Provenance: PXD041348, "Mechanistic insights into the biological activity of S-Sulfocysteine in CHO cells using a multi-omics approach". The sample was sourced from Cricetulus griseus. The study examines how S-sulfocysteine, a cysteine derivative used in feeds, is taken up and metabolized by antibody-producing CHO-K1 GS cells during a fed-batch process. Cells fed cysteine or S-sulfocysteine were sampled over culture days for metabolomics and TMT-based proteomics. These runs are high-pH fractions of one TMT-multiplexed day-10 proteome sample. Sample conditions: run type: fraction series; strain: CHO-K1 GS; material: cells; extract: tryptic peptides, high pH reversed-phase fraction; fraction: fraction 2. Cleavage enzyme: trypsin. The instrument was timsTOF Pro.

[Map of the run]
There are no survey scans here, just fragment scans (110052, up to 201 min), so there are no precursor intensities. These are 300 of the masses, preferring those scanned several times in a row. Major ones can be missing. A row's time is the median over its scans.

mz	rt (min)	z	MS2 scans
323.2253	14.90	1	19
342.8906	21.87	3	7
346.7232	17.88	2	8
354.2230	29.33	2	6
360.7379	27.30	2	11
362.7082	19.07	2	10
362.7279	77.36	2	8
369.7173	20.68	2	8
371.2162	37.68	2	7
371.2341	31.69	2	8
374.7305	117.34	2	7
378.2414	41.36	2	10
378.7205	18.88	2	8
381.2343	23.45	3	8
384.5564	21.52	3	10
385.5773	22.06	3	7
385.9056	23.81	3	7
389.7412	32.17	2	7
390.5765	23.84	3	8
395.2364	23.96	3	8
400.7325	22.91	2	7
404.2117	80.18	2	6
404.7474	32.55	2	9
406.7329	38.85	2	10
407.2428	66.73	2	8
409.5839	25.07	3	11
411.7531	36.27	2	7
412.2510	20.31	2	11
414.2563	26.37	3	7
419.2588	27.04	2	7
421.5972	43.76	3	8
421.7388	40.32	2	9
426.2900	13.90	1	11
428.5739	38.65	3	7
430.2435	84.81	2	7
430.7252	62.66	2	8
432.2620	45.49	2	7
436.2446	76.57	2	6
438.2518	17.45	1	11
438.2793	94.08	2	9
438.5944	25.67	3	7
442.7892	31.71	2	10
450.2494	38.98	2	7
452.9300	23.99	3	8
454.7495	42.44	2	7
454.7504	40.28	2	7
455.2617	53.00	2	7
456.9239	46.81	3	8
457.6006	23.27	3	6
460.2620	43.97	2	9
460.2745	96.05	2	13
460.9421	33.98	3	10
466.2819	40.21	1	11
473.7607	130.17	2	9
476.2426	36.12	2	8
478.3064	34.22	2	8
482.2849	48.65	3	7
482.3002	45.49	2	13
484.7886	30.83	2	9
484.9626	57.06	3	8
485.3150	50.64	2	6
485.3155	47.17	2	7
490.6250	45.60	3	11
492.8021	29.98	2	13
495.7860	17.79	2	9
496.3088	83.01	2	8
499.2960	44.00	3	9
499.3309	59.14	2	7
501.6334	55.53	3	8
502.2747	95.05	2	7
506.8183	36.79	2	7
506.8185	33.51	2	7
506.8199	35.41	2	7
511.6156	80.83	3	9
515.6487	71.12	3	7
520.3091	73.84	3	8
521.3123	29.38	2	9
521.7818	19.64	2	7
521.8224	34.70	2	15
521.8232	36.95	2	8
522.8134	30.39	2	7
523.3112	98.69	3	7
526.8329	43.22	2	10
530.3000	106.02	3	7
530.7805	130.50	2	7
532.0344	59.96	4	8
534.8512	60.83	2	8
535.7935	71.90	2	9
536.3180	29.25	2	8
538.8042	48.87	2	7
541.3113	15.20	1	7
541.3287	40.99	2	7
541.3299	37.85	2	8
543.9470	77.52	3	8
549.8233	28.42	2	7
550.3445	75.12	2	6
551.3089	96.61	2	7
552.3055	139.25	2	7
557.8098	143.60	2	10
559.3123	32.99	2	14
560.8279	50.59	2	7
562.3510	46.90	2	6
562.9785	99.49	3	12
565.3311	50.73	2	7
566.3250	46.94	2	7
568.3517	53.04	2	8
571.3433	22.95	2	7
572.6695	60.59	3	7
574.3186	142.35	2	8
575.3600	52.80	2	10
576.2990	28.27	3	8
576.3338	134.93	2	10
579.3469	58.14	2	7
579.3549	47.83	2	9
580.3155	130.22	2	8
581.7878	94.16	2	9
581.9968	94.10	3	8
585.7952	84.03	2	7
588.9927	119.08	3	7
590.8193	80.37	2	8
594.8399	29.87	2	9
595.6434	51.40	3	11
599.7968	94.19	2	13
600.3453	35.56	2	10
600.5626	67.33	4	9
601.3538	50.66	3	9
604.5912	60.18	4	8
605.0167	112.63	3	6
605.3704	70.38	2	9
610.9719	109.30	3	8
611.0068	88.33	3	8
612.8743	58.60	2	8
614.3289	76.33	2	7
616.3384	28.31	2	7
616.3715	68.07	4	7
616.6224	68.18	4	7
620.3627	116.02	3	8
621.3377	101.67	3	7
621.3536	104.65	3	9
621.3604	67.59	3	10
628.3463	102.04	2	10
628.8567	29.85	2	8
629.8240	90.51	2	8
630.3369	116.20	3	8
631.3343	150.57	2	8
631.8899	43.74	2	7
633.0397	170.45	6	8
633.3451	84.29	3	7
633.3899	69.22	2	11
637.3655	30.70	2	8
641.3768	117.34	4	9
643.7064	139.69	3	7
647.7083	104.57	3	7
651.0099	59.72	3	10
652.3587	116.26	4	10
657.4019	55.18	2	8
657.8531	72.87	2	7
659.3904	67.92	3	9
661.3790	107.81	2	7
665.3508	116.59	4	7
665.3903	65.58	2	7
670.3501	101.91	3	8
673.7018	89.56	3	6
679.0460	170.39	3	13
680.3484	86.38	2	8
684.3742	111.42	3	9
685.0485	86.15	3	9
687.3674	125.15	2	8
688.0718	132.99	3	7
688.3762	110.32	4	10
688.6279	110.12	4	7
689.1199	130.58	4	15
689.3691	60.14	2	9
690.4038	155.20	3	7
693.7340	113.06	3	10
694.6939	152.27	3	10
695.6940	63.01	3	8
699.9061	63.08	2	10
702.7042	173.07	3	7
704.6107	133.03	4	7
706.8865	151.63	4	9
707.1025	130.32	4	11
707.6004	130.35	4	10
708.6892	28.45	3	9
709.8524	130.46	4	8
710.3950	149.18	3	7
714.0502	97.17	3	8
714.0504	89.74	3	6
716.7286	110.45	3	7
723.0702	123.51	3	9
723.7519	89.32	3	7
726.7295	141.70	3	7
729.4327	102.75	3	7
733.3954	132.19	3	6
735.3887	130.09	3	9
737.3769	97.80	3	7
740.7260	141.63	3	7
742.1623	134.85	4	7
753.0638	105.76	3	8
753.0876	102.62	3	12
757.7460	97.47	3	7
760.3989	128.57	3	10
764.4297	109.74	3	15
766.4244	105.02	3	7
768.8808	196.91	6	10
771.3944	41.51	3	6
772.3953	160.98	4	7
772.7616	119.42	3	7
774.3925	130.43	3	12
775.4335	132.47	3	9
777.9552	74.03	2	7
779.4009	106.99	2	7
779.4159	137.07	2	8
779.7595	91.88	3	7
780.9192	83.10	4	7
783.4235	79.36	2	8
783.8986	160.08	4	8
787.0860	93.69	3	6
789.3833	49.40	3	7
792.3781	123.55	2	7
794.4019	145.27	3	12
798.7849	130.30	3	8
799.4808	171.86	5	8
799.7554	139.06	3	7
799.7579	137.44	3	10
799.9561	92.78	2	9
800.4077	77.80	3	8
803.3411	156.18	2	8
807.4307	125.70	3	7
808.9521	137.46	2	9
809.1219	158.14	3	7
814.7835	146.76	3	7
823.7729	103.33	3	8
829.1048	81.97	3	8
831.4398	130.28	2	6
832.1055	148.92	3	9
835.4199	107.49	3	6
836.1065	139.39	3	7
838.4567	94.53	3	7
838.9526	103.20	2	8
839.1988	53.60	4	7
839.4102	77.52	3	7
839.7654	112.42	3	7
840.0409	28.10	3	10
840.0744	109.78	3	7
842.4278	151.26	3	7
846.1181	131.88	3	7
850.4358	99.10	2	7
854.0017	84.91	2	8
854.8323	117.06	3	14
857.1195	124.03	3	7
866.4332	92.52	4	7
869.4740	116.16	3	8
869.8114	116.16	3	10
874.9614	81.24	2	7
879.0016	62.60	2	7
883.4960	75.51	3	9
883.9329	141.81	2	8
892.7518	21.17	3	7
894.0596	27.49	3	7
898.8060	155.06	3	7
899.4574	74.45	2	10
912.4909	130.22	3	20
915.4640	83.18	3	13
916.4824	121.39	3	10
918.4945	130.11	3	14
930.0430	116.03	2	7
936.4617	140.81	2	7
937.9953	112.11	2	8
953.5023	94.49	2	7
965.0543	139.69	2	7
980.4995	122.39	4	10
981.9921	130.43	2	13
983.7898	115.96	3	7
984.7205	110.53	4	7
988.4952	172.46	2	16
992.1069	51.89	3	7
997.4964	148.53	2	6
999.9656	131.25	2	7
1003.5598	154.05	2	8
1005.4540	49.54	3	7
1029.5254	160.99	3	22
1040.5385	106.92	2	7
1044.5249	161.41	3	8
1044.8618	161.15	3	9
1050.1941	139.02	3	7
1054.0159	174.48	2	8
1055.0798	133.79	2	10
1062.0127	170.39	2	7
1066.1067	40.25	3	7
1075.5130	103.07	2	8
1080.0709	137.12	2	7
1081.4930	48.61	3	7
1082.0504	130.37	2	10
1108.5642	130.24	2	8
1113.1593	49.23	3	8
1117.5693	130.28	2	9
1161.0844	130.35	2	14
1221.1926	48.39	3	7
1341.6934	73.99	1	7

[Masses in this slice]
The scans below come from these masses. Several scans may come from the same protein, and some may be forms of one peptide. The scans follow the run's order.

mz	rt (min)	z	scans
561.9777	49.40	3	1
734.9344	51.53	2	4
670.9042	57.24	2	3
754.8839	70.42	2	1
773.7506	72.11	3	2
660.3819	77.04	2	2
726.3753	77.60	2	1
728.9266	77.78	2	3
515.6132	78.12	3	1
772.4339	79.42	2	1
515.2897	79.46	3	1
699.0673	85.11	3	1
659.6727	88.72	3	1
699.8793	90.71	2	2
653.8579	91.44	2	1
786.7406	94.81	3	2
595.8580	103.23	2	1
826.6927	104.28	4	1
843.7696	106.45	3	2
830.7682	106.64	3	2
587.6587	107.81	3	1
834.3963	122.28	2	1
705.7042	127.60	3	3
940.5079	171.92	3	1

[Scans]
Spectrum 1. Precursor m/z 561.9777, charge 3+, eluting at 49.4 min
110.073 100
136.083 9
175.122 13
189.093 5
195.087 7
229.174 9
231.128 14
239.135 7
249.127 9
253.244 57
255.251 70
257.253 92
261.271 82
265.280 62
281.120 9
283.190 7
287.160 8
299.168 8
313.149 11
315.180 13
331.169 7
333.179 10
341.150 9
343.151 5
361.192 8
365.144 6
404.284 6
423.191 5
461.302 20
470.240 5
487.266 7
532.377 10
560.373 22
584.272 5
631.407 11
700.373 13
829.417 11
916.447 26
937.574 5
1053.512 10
Explained peaks: 110.07: imm(H) | 916.45: y8 | 560.37: b3 | 461.30: b2 | 700.37: y6 | 175.12: y1 | 631.41: b4 | 829.42: y7 | 313.15: int(PNT) | 532.38: a3 | 1053.51: y9 | 487.27: y4 | 404.28: b1 | 584.27: y5-NH3 | 470.24: y4-NH3
First choice: (tmtpro)-VGVAHSEVNPNTR - 99%
From: ORM1-like protein (Ormdl1, G3IFP0)

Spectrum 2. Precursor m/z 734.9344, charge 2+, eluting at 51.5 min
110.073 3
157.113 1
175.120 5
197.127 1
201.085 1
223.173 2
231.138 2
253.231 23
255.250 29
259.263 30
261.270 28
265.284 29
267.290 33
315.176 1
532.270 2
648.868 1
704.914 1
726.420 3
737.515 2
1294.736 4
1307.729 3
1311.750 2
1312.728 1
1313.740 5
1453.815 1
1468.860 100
Explained peaks: 1468.86: p | 175.12: y1 | 1294.74: b6 | 726.42: p-NH3²⁺ | 532.27: y4 | 737.52: b1
First choice: (tmtpro)-K(tmtpro)AEELDR - 80% / (tmtpro)-K(tmtpro)EALEDR - 5%
From: Secretory carrier-associated membrane protein (Scamp3, A0A8C2MZ64), if the peptide is right

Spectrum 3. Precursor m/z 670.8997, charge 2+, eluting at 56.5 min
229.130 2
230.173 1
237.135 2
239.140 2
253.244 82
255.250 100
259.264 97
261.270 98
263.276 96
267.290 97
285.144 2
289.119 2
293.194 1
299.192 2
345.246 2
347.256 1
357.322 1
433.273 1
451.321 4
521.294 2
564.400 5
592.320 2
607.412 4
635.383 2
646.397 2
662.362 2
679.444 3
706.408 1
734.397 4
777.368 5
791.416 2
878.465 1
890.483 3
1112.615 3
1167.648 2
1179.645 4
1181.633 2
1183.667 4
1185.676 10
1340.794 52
Explained peaks: 1340.79: p | 451.32: y1 | 734.40: b5 | 607.41: y3 | 890.48: b7 | 592.32: b3 | 791.42: b6 | 521.29: b2
First choice: (tmtpro)-SEAAAGVK(tmtpro) - 90%
From: Exosome complex component 10 (H671_2g6267, A0A061IDI5)

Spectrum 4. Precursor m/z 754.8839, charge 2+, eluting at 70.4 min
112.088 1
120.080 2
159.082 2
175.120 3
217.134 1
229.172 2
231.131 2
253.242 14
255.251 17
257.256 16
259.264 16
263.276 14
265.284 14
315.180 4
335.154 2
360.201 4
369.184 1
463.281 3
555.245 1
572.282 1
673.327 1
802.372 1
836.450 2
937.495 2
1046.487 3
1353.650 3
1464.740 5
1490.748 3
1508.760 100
Explained peaks: 360.20: y3 | 175.12: y1 | 463.28: b2 | 1046.49: y9 | 120.08: imm(F) | 836.45: b5 | 937.50: b6 | 112.09: imm(R-NH3) | 555.25: y5-NH3 | 673.33: y6 | 572.28: y5 | 802.37: y7
First choice: (tmtpro)-GTPFETPDQGR - 90%
From: ORM1-like protein (Ormdl1, G3IFP0)

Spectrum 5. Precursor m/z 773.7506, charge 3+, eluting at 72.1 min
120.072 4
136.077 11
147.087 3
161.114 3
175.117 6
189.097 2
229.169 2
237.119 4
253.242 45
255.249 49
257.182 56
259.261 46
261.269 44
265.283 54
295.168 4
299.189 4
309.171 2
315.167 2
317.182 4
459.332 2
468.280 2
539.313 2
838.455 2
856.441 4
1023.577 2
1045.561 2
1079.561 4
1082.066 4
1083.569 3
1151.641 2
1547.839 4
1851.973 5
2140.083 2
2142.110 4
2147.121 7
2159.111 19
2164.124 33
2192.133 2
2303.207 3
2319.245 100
Explained peaks: 2319.25: p | 136.08: imm(Y) | 175.12: y1 | 1851.97: y14 | 856.44: b5 | 1547.84: y11-NH3 | 1079.56: b7-H2O | 468.28: b1 | 1023.58: y6 | 539.31: b2 | 838.46: y12-H2O²⁺ | 1151.64: y7
First choice: (tmtpro)-YASETLQAQSEEAK(tmtpro)R - 90%
From: Pre-mRNA-splicing factor ISY1 homolog (Isy1, G3HID7)

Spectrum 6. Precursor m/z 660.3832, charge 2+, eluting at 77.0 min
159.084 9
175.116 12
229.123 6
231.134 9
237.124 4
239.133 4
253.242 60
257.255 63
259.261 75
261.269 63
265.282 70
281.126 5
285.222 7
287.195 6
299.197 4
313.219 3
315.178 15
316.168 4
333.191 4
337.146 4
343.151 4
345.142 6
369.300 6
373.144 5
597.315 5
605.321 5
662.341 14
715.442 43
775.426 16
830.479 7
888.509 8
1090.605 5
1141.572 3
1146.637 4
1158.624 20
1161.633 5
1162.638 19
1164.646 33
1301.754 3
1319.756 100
Explained peaks: 1319.76: p | 715.44: y7 | 775.43: b5 | 315.18: y3-H2O | 662.34: b4 | 175.12: y1 | 888.51: b6 | 830.48: y8 | 605.32: b3 | 333.19: y3
First choice: (tmtpro)-NADGLIVASR - 99%
From: tRNA (adenine(58)-N(1))-methyltransferase non-catalytic subunit TRM6 (Trmt6, G3GSC9)

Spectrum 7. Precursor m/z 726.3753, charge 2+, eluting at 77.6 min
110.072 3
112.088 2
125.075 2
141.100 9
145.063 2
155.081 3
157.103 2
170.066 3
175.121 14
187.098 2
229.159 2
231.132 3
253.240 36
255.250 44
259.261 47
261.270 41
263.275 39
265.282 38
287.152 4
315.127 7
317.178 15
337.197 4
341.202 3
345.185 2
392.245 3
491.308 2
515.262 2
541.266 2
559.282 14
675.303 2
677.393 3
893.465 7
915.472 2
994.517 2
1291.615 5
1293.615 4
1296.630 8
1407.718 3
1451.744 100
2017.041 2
Explained peaks: 1451.74: p | 175.12: y1 | 559.28: y5 | 893.47: b5 | 677.39: b3 | 392.25: b1 | 541.27: y5-H2O | 491.31: b2 | 112.09: imm(R-NH3) | 994.52: b6
First choice: (tmtpro)-SVWTDTPADR - 90%
From: GPALPP motifs-containing protein 1 (Gpalpp1, G3H839)

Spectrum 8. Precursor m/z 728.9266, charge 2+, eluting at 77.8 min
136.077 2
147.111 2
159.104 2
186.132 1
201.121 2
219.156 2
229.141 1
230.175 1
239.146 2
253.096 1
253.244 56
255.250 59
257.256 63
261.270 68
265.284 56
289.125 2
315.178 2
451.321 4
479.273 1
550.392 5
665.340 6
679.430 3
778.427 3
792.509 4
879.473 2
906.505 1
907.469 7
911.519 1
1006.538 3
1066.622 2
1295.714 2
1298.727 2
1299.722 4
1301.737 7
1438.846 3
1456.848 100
Explained peaks: 1456.85: p | 907.47: b6 | 665.34: b4 | 550.39: y2 | 792.51: y4 | 451.32: y1 | 679.43: y3 | 1006.54: b7 | 778.43: b5 | 879.47: a6 | 479.27: a2
First choice: (tmtpro)-SDASLEVK(tmtpro) - 70% / anything else - 30%
From: MAP7 domain containing 2 (A0A8C2LJ76), if the peptide is right

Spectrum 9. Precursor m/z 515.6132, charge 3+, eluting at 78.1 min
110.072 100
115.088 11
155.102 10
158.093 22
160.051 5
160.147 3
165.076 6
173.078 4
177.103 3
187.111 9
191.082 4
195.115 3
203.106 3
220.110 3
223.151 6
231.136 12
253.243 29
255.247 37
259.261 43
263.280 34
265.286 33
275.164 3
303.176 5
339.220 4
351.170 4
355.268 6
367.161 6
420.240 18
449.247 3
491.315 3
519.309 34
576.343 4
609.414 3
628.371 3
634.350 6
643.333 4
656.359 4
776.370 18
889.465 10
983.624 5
Explained peaks: 110.07: imm(H) | 519.31: b2 | 158.09: y1-NH3 | 776.37: y7 | 420.24: b1 | 303.18: y3 | 656.36: b3 | 628.37: a3 | 491.32: a2
First choice: (tmtpro)-DVHLAC(cam)LEGAR - 98%
From: Protein CLEC16A isoform X1 (Clec16a, A0A9J7GAQ0)

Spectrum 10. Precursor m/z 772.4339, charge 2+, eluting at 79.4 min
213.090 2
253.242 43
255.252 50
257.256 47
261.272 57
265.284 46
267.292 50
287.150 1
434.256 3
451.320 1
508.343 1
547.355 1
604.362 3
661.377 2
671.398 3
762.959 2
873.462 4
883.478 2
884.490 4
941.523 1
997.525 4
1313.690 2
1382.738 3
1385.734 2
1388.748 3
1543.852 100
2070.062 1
Explained peaks: 1543.85: p | 997.53: y7 | 873.46: b6 | 434.26: b1 | 604.36: b3 | 671.40: y3 | 661.38: b4 | 883.48: y5 | 508.34: y2 | 451.32: y1
First choice: (tmtpro)-ELGGPDYGK(tmtpro) - 90%
From: Pre-mRNA-splicing factor ISY1 homolog (Isy1, G3HID7)

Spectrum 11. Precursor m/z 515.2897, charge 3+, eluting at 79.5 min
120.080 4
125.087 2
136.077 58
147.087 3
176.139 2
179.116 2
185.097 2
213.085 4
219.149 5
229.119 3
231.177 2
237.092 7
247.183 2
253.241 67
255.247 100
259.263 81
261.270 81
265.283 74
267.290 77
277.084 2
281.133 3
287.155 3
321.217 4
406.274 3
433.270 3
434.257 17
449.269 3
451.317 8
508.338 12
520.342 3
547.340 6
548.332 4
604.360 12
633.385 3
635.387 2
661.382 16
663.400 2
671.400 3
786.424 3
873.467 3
The same neutral mass as scan 10, at another charge and at about the same time. Shared peaks include scan 10's b1, b3, b4, b6, y1, y2 and y3.
Explained peaks: 136.08: imm(Y) | 434.26: b1 | 661.38: b4 | 508.34: y2 | 604.36: b3 | 451.32: y1 | 547.34: b2 | 633.39: a4 | 786.42: y4 | 873.47: b6 | 671.40: y3
First choice: (tmtpro)-ELGGPDYGK(tmtpro) - 99%
From: Pre-mRNA-splicing factor ISY1 homolog (Isy1, G3HID7)

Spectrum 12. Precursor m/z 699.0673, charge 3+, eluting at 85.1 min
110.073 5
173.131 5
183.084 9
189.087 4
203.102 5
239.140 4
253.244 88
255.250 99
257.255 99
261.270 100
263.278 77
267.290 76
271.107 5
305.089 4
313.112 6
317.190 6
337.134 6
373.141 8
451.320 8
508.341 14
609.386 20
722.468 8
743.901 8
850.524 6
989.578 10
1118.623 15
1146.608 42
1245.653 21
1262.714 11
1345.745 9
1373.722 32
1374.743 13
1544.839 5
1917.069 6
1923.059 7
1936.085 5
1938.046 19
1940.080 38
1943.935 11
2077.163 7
Explained peaks: 1146.61: b8 | 1373.72: b10 | 1245.65: b9 | 609.39: y3 | 508.34: y2 | 1374.74: y11-H2O | 743.90: b11²⁺ | 722.47: y4 | 451.32: y1 | 850.52: y5
First choice: (tmtpro)-RLEGEGAEVQLTGK(tmtpro) - 90%
From: L-serine deaminase (H671_4g11725, A0A061IBB9)

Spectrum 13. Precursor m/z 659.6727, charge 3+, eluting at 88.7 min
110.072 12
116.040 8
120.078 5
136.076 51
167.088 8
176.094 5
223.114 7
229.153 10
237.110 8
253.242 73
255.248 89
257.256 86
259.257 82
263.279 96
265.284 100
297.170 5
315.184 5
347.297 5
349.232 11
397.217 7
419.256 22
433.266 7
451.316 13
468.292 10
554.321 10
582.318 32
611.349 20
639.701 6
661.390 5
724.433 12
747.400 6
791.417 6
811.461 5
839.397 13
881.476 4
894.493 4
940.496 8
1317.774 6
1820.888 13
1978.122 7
Explained peaks: 136.08: imm(Y) | 582.32: b2 | 419.26: b1 | 611.35: y2 | 451.32: y1 | 839.40: b4 | 724.43: y3 | 554.32: a2 | 940.50: y5 | 811.46: y4
First choice: (tmtpro)-NYPC(cam)TPESLC(cam)K(tmtpro) - 99%
From: Snurportin-1 (Snupn, A0A8C2LGB4)

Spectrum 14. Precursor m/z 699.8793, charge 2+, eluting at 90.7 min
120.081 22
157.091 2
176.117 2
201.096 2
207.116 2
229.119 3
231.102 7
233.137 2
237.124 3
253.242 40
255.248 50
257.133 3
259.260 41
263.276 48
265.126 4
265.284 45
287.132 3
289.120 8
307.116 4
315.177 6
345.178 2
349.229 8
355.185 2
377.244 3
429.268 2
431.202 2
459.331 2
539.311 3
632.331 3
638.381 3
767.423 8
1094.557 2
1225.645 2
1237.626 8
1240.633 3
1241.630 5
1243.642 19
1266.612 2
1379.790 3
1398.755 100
Explained peaks: 1398.76: p | 120.08: imm(F) | 767.42: b4 | 638.38: b3 | 287.13: y2-NH3 | 632.33: y6 | 539.31: b2
First choice: (tmtpro)-SFVELSGAER - 90%
From: Nuclear pore complex protein Nup160 (Nup160, A0A8C2MZK6)

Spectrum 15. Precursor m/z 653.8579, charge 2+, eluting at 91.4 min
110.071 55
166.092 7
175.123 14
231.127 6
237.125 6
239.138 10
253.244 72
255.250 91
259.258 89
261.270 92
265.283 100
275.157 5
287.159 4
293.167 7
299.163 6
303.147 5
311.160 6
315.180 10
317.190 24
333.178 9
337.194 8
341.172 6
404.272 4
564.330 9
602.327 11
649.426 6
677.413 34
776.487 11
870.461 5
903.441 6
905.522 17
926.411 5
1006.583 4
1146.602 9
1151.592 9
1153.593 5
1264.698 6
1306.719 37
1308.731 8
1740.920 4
Explained peaks: 602.33: y5 | 903.44: y7
First choice: (tmtpro)-VWDEANIR - 90%
From: L-serine deaminase (H671_4g11725, A0A061IBB9)

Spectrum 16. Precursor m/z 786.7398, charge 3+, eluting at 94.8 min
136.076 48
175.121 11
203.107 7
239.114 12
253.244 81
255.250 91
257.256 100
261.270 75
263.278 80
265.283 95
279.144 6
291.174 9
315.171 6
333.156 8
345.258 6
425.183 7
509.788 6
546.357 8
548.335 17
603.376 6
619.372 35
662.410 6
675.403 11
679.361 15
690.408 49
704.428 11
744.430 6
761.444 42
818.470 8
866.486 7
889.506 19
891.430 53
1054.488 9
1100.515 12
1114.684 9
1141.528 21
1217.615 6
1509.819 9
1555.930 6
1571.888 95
Explained peaks: 891.43: y7 | 690.41: b5 | 136.08: imm(Y) | 761.44: b6 | 619.37: b4 | 1141.53: y9 | 889.51: b7 | 548.34: b3 | 679.36: y5 | 175.12: y1 | 1054.49: y8 | 662.41: a5
First choice: (tmtpro)-VSGAAAQQTVSYPDNLNYR - 99%
From: O-acyltransferase (Dgat1, A0A8C2N2P0)

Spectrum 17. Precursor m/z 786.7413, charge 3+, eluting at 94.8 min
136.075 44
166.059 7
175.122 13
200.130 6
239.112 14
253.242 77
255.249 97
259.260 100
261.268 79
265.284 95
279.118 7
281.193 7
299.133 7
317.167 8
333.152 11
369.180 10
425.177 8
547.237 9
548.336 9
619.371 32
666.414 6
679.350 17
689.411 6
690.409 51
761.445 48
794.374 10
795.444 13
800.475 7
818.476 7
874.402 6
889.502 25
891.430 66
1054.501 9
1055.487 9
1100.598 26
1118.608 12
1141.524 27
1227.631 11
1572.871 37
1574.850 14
The same precursor as scan 16 and at about the same time. Recurring here: scan 16's b4, b5, b6, b7, y5, y7, y8 and y9.
Explained peaks: 891.43: y7 | 690.41: b5 | 761.45: b6 | 136.08: imm(Y) | 619.37: b4 | 1141.52: y9 | 1100.60: b9-H2O | 889.50: b7 | 679.35: y5 | 1118.61: b9 | 794.37: y6 | 548.34: b3 | 1054.50: y8 | 874.40: y7-NH3
First choice: (tmtpro)-VSGAAAQQTVSYPDNLNYR - 99%
From: O-acyltransferase (Dgat1, A0A8C2N2P0)

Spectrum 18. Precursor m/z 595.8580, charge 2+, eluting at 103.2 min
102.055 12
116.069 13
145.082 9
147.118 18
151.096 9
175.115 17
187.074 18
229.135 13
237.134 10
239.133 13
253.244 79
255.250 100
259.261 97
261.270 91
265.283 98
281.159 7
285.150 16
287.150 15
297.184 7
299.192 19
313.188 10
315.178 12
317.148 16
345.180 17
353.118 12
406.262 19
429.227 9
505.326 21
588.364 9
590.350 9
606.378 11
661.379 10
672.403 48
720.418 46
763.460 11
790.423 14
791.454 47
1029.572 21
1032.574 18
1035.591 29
Explained peaks: 672.40: y6 | 790.42: b5 | 102.06: imm(E) | 661.38: b4 | 590.35: b3
First choice: (tmtpro)-VDAAELLR - 90%
From: Nuclear pore complex protein Nup160 (Nup160, A0A8C2MZK6)

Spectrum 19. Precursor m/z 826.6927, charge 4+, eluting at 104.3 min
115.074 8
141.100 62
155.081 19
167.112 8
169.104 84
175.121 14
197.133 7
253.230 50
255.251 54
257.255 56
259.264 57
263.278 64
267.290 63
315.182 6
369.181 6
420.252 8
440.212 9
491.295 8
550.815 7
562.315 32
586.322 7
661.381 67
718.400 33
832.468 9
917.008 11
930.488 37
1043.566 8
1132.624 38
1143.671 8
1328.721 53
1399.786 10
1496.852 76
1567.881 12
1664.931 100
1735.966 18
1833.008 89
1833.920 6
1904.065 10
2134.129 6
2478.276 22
Explained peaks: 1664.93: y13 | 1833.01: y15 | 1496.85: y11 | 661.38: b4 | 1132.62: y7 | 930.49: b7 | 718.40: b5 | 562.32: b3 | 155.08: int(GP) | 1735.97: y14 | 175.12: y1 | 1567.88: y12 | 917.01: y15²⁺ | 1904.07: y16 | 1399.79: y10 | 1043.57: b8
First choice: (tmtpro)-DAAVGPDLGAGGDAPAPAPAPVPTPDK(tmtpro)DR - 99%
From: O-acyltransferase (Dgat1, A0A8C2N2P0)

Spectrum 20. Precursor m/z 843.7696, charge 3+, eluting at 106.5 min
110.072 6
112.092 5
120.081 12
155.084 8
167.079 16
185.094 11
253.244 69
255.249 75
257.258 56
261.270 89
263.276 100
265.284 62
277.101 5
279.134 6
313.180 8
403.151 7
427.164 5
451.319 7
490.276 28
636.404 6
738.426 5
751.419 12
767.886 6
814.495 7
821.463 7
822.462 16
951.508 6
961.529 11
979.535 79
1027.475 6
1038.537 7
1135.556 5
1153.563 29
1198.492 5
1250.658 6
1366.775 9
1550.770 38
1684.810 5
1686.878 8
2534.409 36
Explained peaks: 979.54: y7 | 1550.77: b12 | 1153.56: b8 | 490.28: y7²⁺ | 822.46: b5 | 120.08: imm(F) | 751.42: b4 | 961.53: y7-H2O | 1038.54: b7 | 451.32: y1 | 636.40: b3 | 951.51: b6 | 1135.56: b8-H2O | 738.43: y4
First choice: (tmtpro)-IAFDAESDPSNVPGSGTEK(tmtpro) - 99%
From: Engulfment and cell motility 2 (Elmo2, A0A8C2LIT4)

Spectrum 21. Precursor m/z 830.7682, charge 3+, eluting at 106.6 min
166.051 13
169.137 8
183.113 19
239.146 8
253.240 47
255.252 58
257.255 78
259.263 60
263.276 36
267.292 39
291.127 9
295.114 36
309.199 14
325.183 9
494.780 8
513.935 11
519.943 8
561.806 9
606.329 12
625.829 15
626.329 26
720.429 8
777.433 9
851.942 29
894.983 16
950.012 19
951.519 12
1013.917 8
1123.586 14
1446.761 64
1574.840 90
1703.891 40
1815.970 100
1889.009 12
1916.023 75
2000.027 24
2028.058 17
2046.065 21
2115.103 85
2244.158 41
Explained peaks: 1815.97: b13 | 1574.84: b11 | 1446.76: b10 | 2244.16: b17 | 851.94: b12²⁺ | 950.01: b14-H2O²⁺ | 2028.06: b15-NH3 | 625.83: b8²⁺
First choice: (tmtpro)-NPSTNFREPVQQLTQAQVE - 30% / anything else - 70%
From: Exosome complex component 10 (H671_2g6267, A0A061IDI5), if the peptide is right

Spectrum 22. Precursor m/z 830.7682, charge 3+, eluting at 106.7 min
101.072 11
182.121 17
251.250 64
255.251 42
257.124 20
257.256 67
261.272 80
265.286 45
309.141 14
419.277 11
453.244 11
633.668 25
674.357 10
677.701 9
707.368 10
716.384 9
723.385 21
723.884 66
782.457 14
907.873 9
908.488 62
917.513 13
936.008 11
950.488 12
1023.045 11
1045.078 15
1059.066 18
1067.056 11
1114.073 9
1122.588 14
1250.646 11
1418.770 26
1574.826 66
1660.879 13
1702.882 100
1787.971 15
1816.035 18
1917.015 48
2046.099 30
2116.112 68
Explained peaks: 1702.88: b12 | 2116.11: b16 | 1574.83: b11 | 723.88: b10²⁺ | 908.49: b13²⁺ | 1917.02: b14 | 257.12: int(QQ) | 1122.59: b17²⁺ | 1023.05: b15²⁺ | 1250.65: b8 | 101.07: imm(Q) | 453.24: int(PVQQ) | 674.36: b9²⁺ | 1114.07: b17-NH3²⁺
First choice: (tmtpro)-NPSTNFREPVQQLTQAQVE - 99%
From: Exosome complex component 10 (H671_2g6267, A0A061IDI5)

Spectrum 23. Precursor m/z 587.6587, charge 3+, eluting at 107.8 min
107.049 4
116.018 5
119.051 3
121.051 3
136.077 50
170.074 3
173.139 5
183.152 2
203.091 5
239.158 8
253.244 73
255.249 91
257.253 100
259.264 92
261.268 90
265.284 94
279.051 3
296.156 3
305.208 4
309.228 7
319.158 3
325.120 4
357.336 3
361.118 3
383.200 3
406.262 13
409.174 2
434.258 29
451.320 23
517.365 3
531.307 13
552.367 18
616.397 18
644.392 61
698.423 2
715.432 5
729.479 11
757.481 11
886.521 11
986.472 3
Explained peaks: 644.39: b3 | 136.08: imm(Y) | 434.26: b1 | 451.32: y1 | 616.40: a3 | 552.37: y2 | 531.31: b2 | 406.26: a1 | 886.52: b5 | 757.48: b4 | 729.48: a4 | 715.43: y3
First choice: (tmtpro)-EPLLEC(cam)YTK(tmtpro) - 90%
From: tRNA (adenine(58)-N(1))-methyltransferase non-catalytic subunit TRM6 (Trmt6, G3GSC9)

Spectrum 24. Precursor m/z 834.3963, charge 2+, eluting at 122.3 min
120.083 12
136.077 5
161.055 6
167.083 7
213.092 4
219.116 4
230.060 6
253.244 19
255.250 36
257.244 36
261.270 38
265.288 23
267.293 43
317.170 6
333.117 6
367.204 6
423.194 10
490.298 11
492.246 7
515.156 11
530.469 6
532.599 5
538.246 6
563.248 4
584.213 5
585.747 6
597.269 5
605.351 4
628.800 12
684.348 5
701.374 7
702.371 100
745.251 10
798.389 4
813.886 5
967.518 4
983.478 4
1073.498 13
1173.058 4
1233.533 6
Explained peaks: 702.37: b4 | 1073.50: b7 | 120.08: imm(F) | 490.30: b2 | 1233.53: b8 | 584.21: int(PDPNC(cam))
First choice: (tmtpro)-ANPDPNC(cam)C(cam)LGVF - 45% / anything else - 55%
From: Transformer-2 protein homolog beta (Tra2b, G3HKN2), if the peptide is right

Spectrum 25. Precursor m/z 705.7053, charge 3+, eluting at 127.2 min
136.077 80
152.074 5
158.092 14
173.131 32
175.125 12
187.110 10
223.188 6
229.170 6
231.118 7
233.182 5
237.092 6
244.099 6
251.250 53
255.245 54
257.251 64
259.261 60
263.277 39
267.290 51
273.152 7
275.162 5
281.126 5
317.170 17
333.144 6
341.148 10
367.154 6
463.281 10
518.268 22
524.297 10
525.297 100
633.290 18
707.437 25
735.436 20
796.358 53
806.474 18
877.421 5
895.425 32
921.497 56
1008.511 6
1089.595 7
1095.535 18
Explained peaks: 525.30: b2 | 136.08: imm(Y) | 921.50: b6 | 796.36: y6 | 895.43: y7 | 707.44: a4 | 518.27: y4 | 735.44: b4 | 633.29: y5 | 806.47: b5 | 1095.54: y9 | 158.09: y1-NH3 | 1089.60: b8-H2O | 1008.51: y8 | 877.42: y7-H2O
First choice: (tmtpro)-YGPIADVSIVYDQQSR - 99%
From: Transformer-2 protein homolog beta (Tra2b, G3HKN2)

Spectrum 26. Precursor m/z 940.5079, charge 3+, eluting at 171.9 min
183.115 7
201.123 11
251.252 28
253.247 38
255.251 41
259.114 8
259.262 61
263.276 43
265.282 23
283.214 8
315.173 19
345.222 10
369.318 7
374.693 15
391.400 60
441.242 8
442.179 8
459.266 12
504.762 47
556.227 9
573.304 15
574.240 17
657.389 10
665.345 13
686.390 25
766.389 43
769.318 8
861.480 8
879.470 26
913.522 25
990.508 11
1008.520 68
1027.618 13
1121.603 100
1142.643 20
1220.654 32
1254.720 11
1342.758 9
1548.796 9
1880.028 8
Explained peaks: 1121.60: b8 | 1008.52: b7 | 766.39: b5 | 1220.65: b9 | 879.47: b6 | 913.52: y8 | 686.39: y6 | 573.30: y5 | 665.35: b4 | 459.27: y4 | 201.12: int(SL) | 990.51: b7-H2O | 1254.72: y11 | 345.22: y3 | 861.48: b6-H2O
First choice: (tmtpro)-TSGDTLELVEESLDINLLNNAVR - 99%
From: Nuclear pore complex protein Nup160 (Nup160, A0A8C2MZK6)

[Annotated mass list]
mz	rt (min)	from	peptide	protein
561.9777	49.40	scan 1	(tmtpro)-VGVAHSEVNPNTR	Ormdl1
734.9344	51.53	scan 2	(tmtpro)-K(tmtpro)AEELDR (uncertain)	Scamp3, if the peptide is right
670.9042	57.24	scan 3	(tmtpro)-SEAAAGVK(tmtpro)	Exosome complex component 10 (A0A061IDI5)
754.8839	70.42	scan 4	(tmtpro)-GTPFETPDQGR	Ormdl1
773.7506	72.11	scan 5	(tmtpro)-YASETLQAQSEEAK(tmtpro)R	Isy1
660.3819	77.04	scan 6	(tmtpro)-NADGLIVASR	Trmt6
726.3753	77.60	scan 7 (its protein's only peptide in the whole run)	(tmtpro)-SVWTDTPADR	Gpalpp1 (rests on one peptide)
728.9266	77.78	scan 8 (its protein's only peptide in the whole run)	(tmtpro)-SDASLEVK(tmtpro) (uncertain)	MAP7 domain containing 2 (A0A8C2LJ76), if the peptide is right (rests on one peptide)
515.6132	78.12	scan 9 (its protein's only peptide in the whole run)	(tmtpro)-DVHLAC(cam)LEGAR	Clec16a (rests on one peptide)
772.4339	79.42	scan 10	(tmtpro)-ELGGPDYGK(tmtpro)	Isy1
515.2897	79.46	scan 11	(tmtpro)-ELGGPDYGK(tmtpro)	Isy1
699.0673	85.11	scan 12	(tmtpro)-RLEGEGAEVQLTGK(tmtpro)	L-serine deaminase (A0A061IBB9)
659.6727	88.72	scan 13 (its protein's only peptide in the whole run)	(tmtpro)-NYPC(cam)TPESLC(cam)K(tmtpro)	Snupn (rests on one peptide)
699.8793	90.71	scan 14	(tmtpro)-SFVELSGAER	Nup160
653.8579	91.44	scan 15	(tmtpro)-VWDEANIR	L-serine deaminase (A0A061IBB9)
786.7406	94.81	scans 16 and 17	(tmtpro)-VSGAAAQQTVSYPDNLNYR	Dgat1
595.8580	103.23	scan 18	(tmtpro)-VDAAELLR	Nup160
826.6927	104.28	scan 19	(tmtpro)-DAAVGPDLGAGGDAPAPAPAPVPTPDK(tmtpro)DR	Dgat1
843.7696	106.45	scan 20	(tmtpro)-IAFDAESDPSNVPGSGTEK(tmtpro)	Elmo2
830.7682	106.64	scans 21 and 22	(tmtpro)-NPSTNFREPVQQLTQAQVE	Exosome complex component 10 (A0A061IDI5)
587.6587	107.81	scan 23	(tmtpro)-EPLLEC(cam)YTK(tmtpro)	Trmt6
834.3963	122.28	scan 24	(tmtpro)-ANPDPNC(cam)C(cam)LGVF (only a guess)	Tra2b, if the peptide is right
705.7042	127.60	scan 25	(tmtpro)-YGPIADVSIVYDQQSR	Tra2b
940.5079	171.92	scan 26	(tmtpro)-TSGDTLELVEESLDINLLNNAVR	Nup160

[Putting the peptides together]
- Scans 1 and 4: 2 peptides of ORM1-like protein (Ormdl1, G3IFP0). These scans cover residues 3-15 and 69-79 of its 153 residues.
- Scans 3 and 22: 2 peptides of Exosome complex component 10 (H671_2g6267, A0A061IDI5). These scans cover residues 584-591 and 1084-1102 of its 1165 residues. Scan 21 may belong here too.
- Scans 5, 10 and 11: 2 peptides of Pre-mRNA-splicing factor ISY1 homolog (Isy1, G3HID7). These scans cover residues 93-101 and 267-281 of its 285 residues.
- Scans 6 and 23: 2 peptides of tRNA (adenine(58)-N(1))-methyltransferase non-catalytic subunit TRM6 (Trmt6, G3GSC9). These scans cover residues 367-376 and 404-412 of its 496 residues.
- Scans 12 and 15: 2 peptides of L-serine deaminase (H671_4g11725, A0A061IBB9). These scans cover residues 169-190 of its 435 residues.
- Scans 14, 18 and 26: 3 peptides of Nuclear pore complex protein Nup160 (Nup160, A0A8C2MZK6). These scans cover residues 10-19, 73-95 and 1298-1305 of its 1402 residues.
- Scans 16, 17 and 19: 2 peptides of O-acyltransferase (Dgat1, A0A8C2N2P0). These scans cover residues 36-64 and 243-261 of its 498 residues.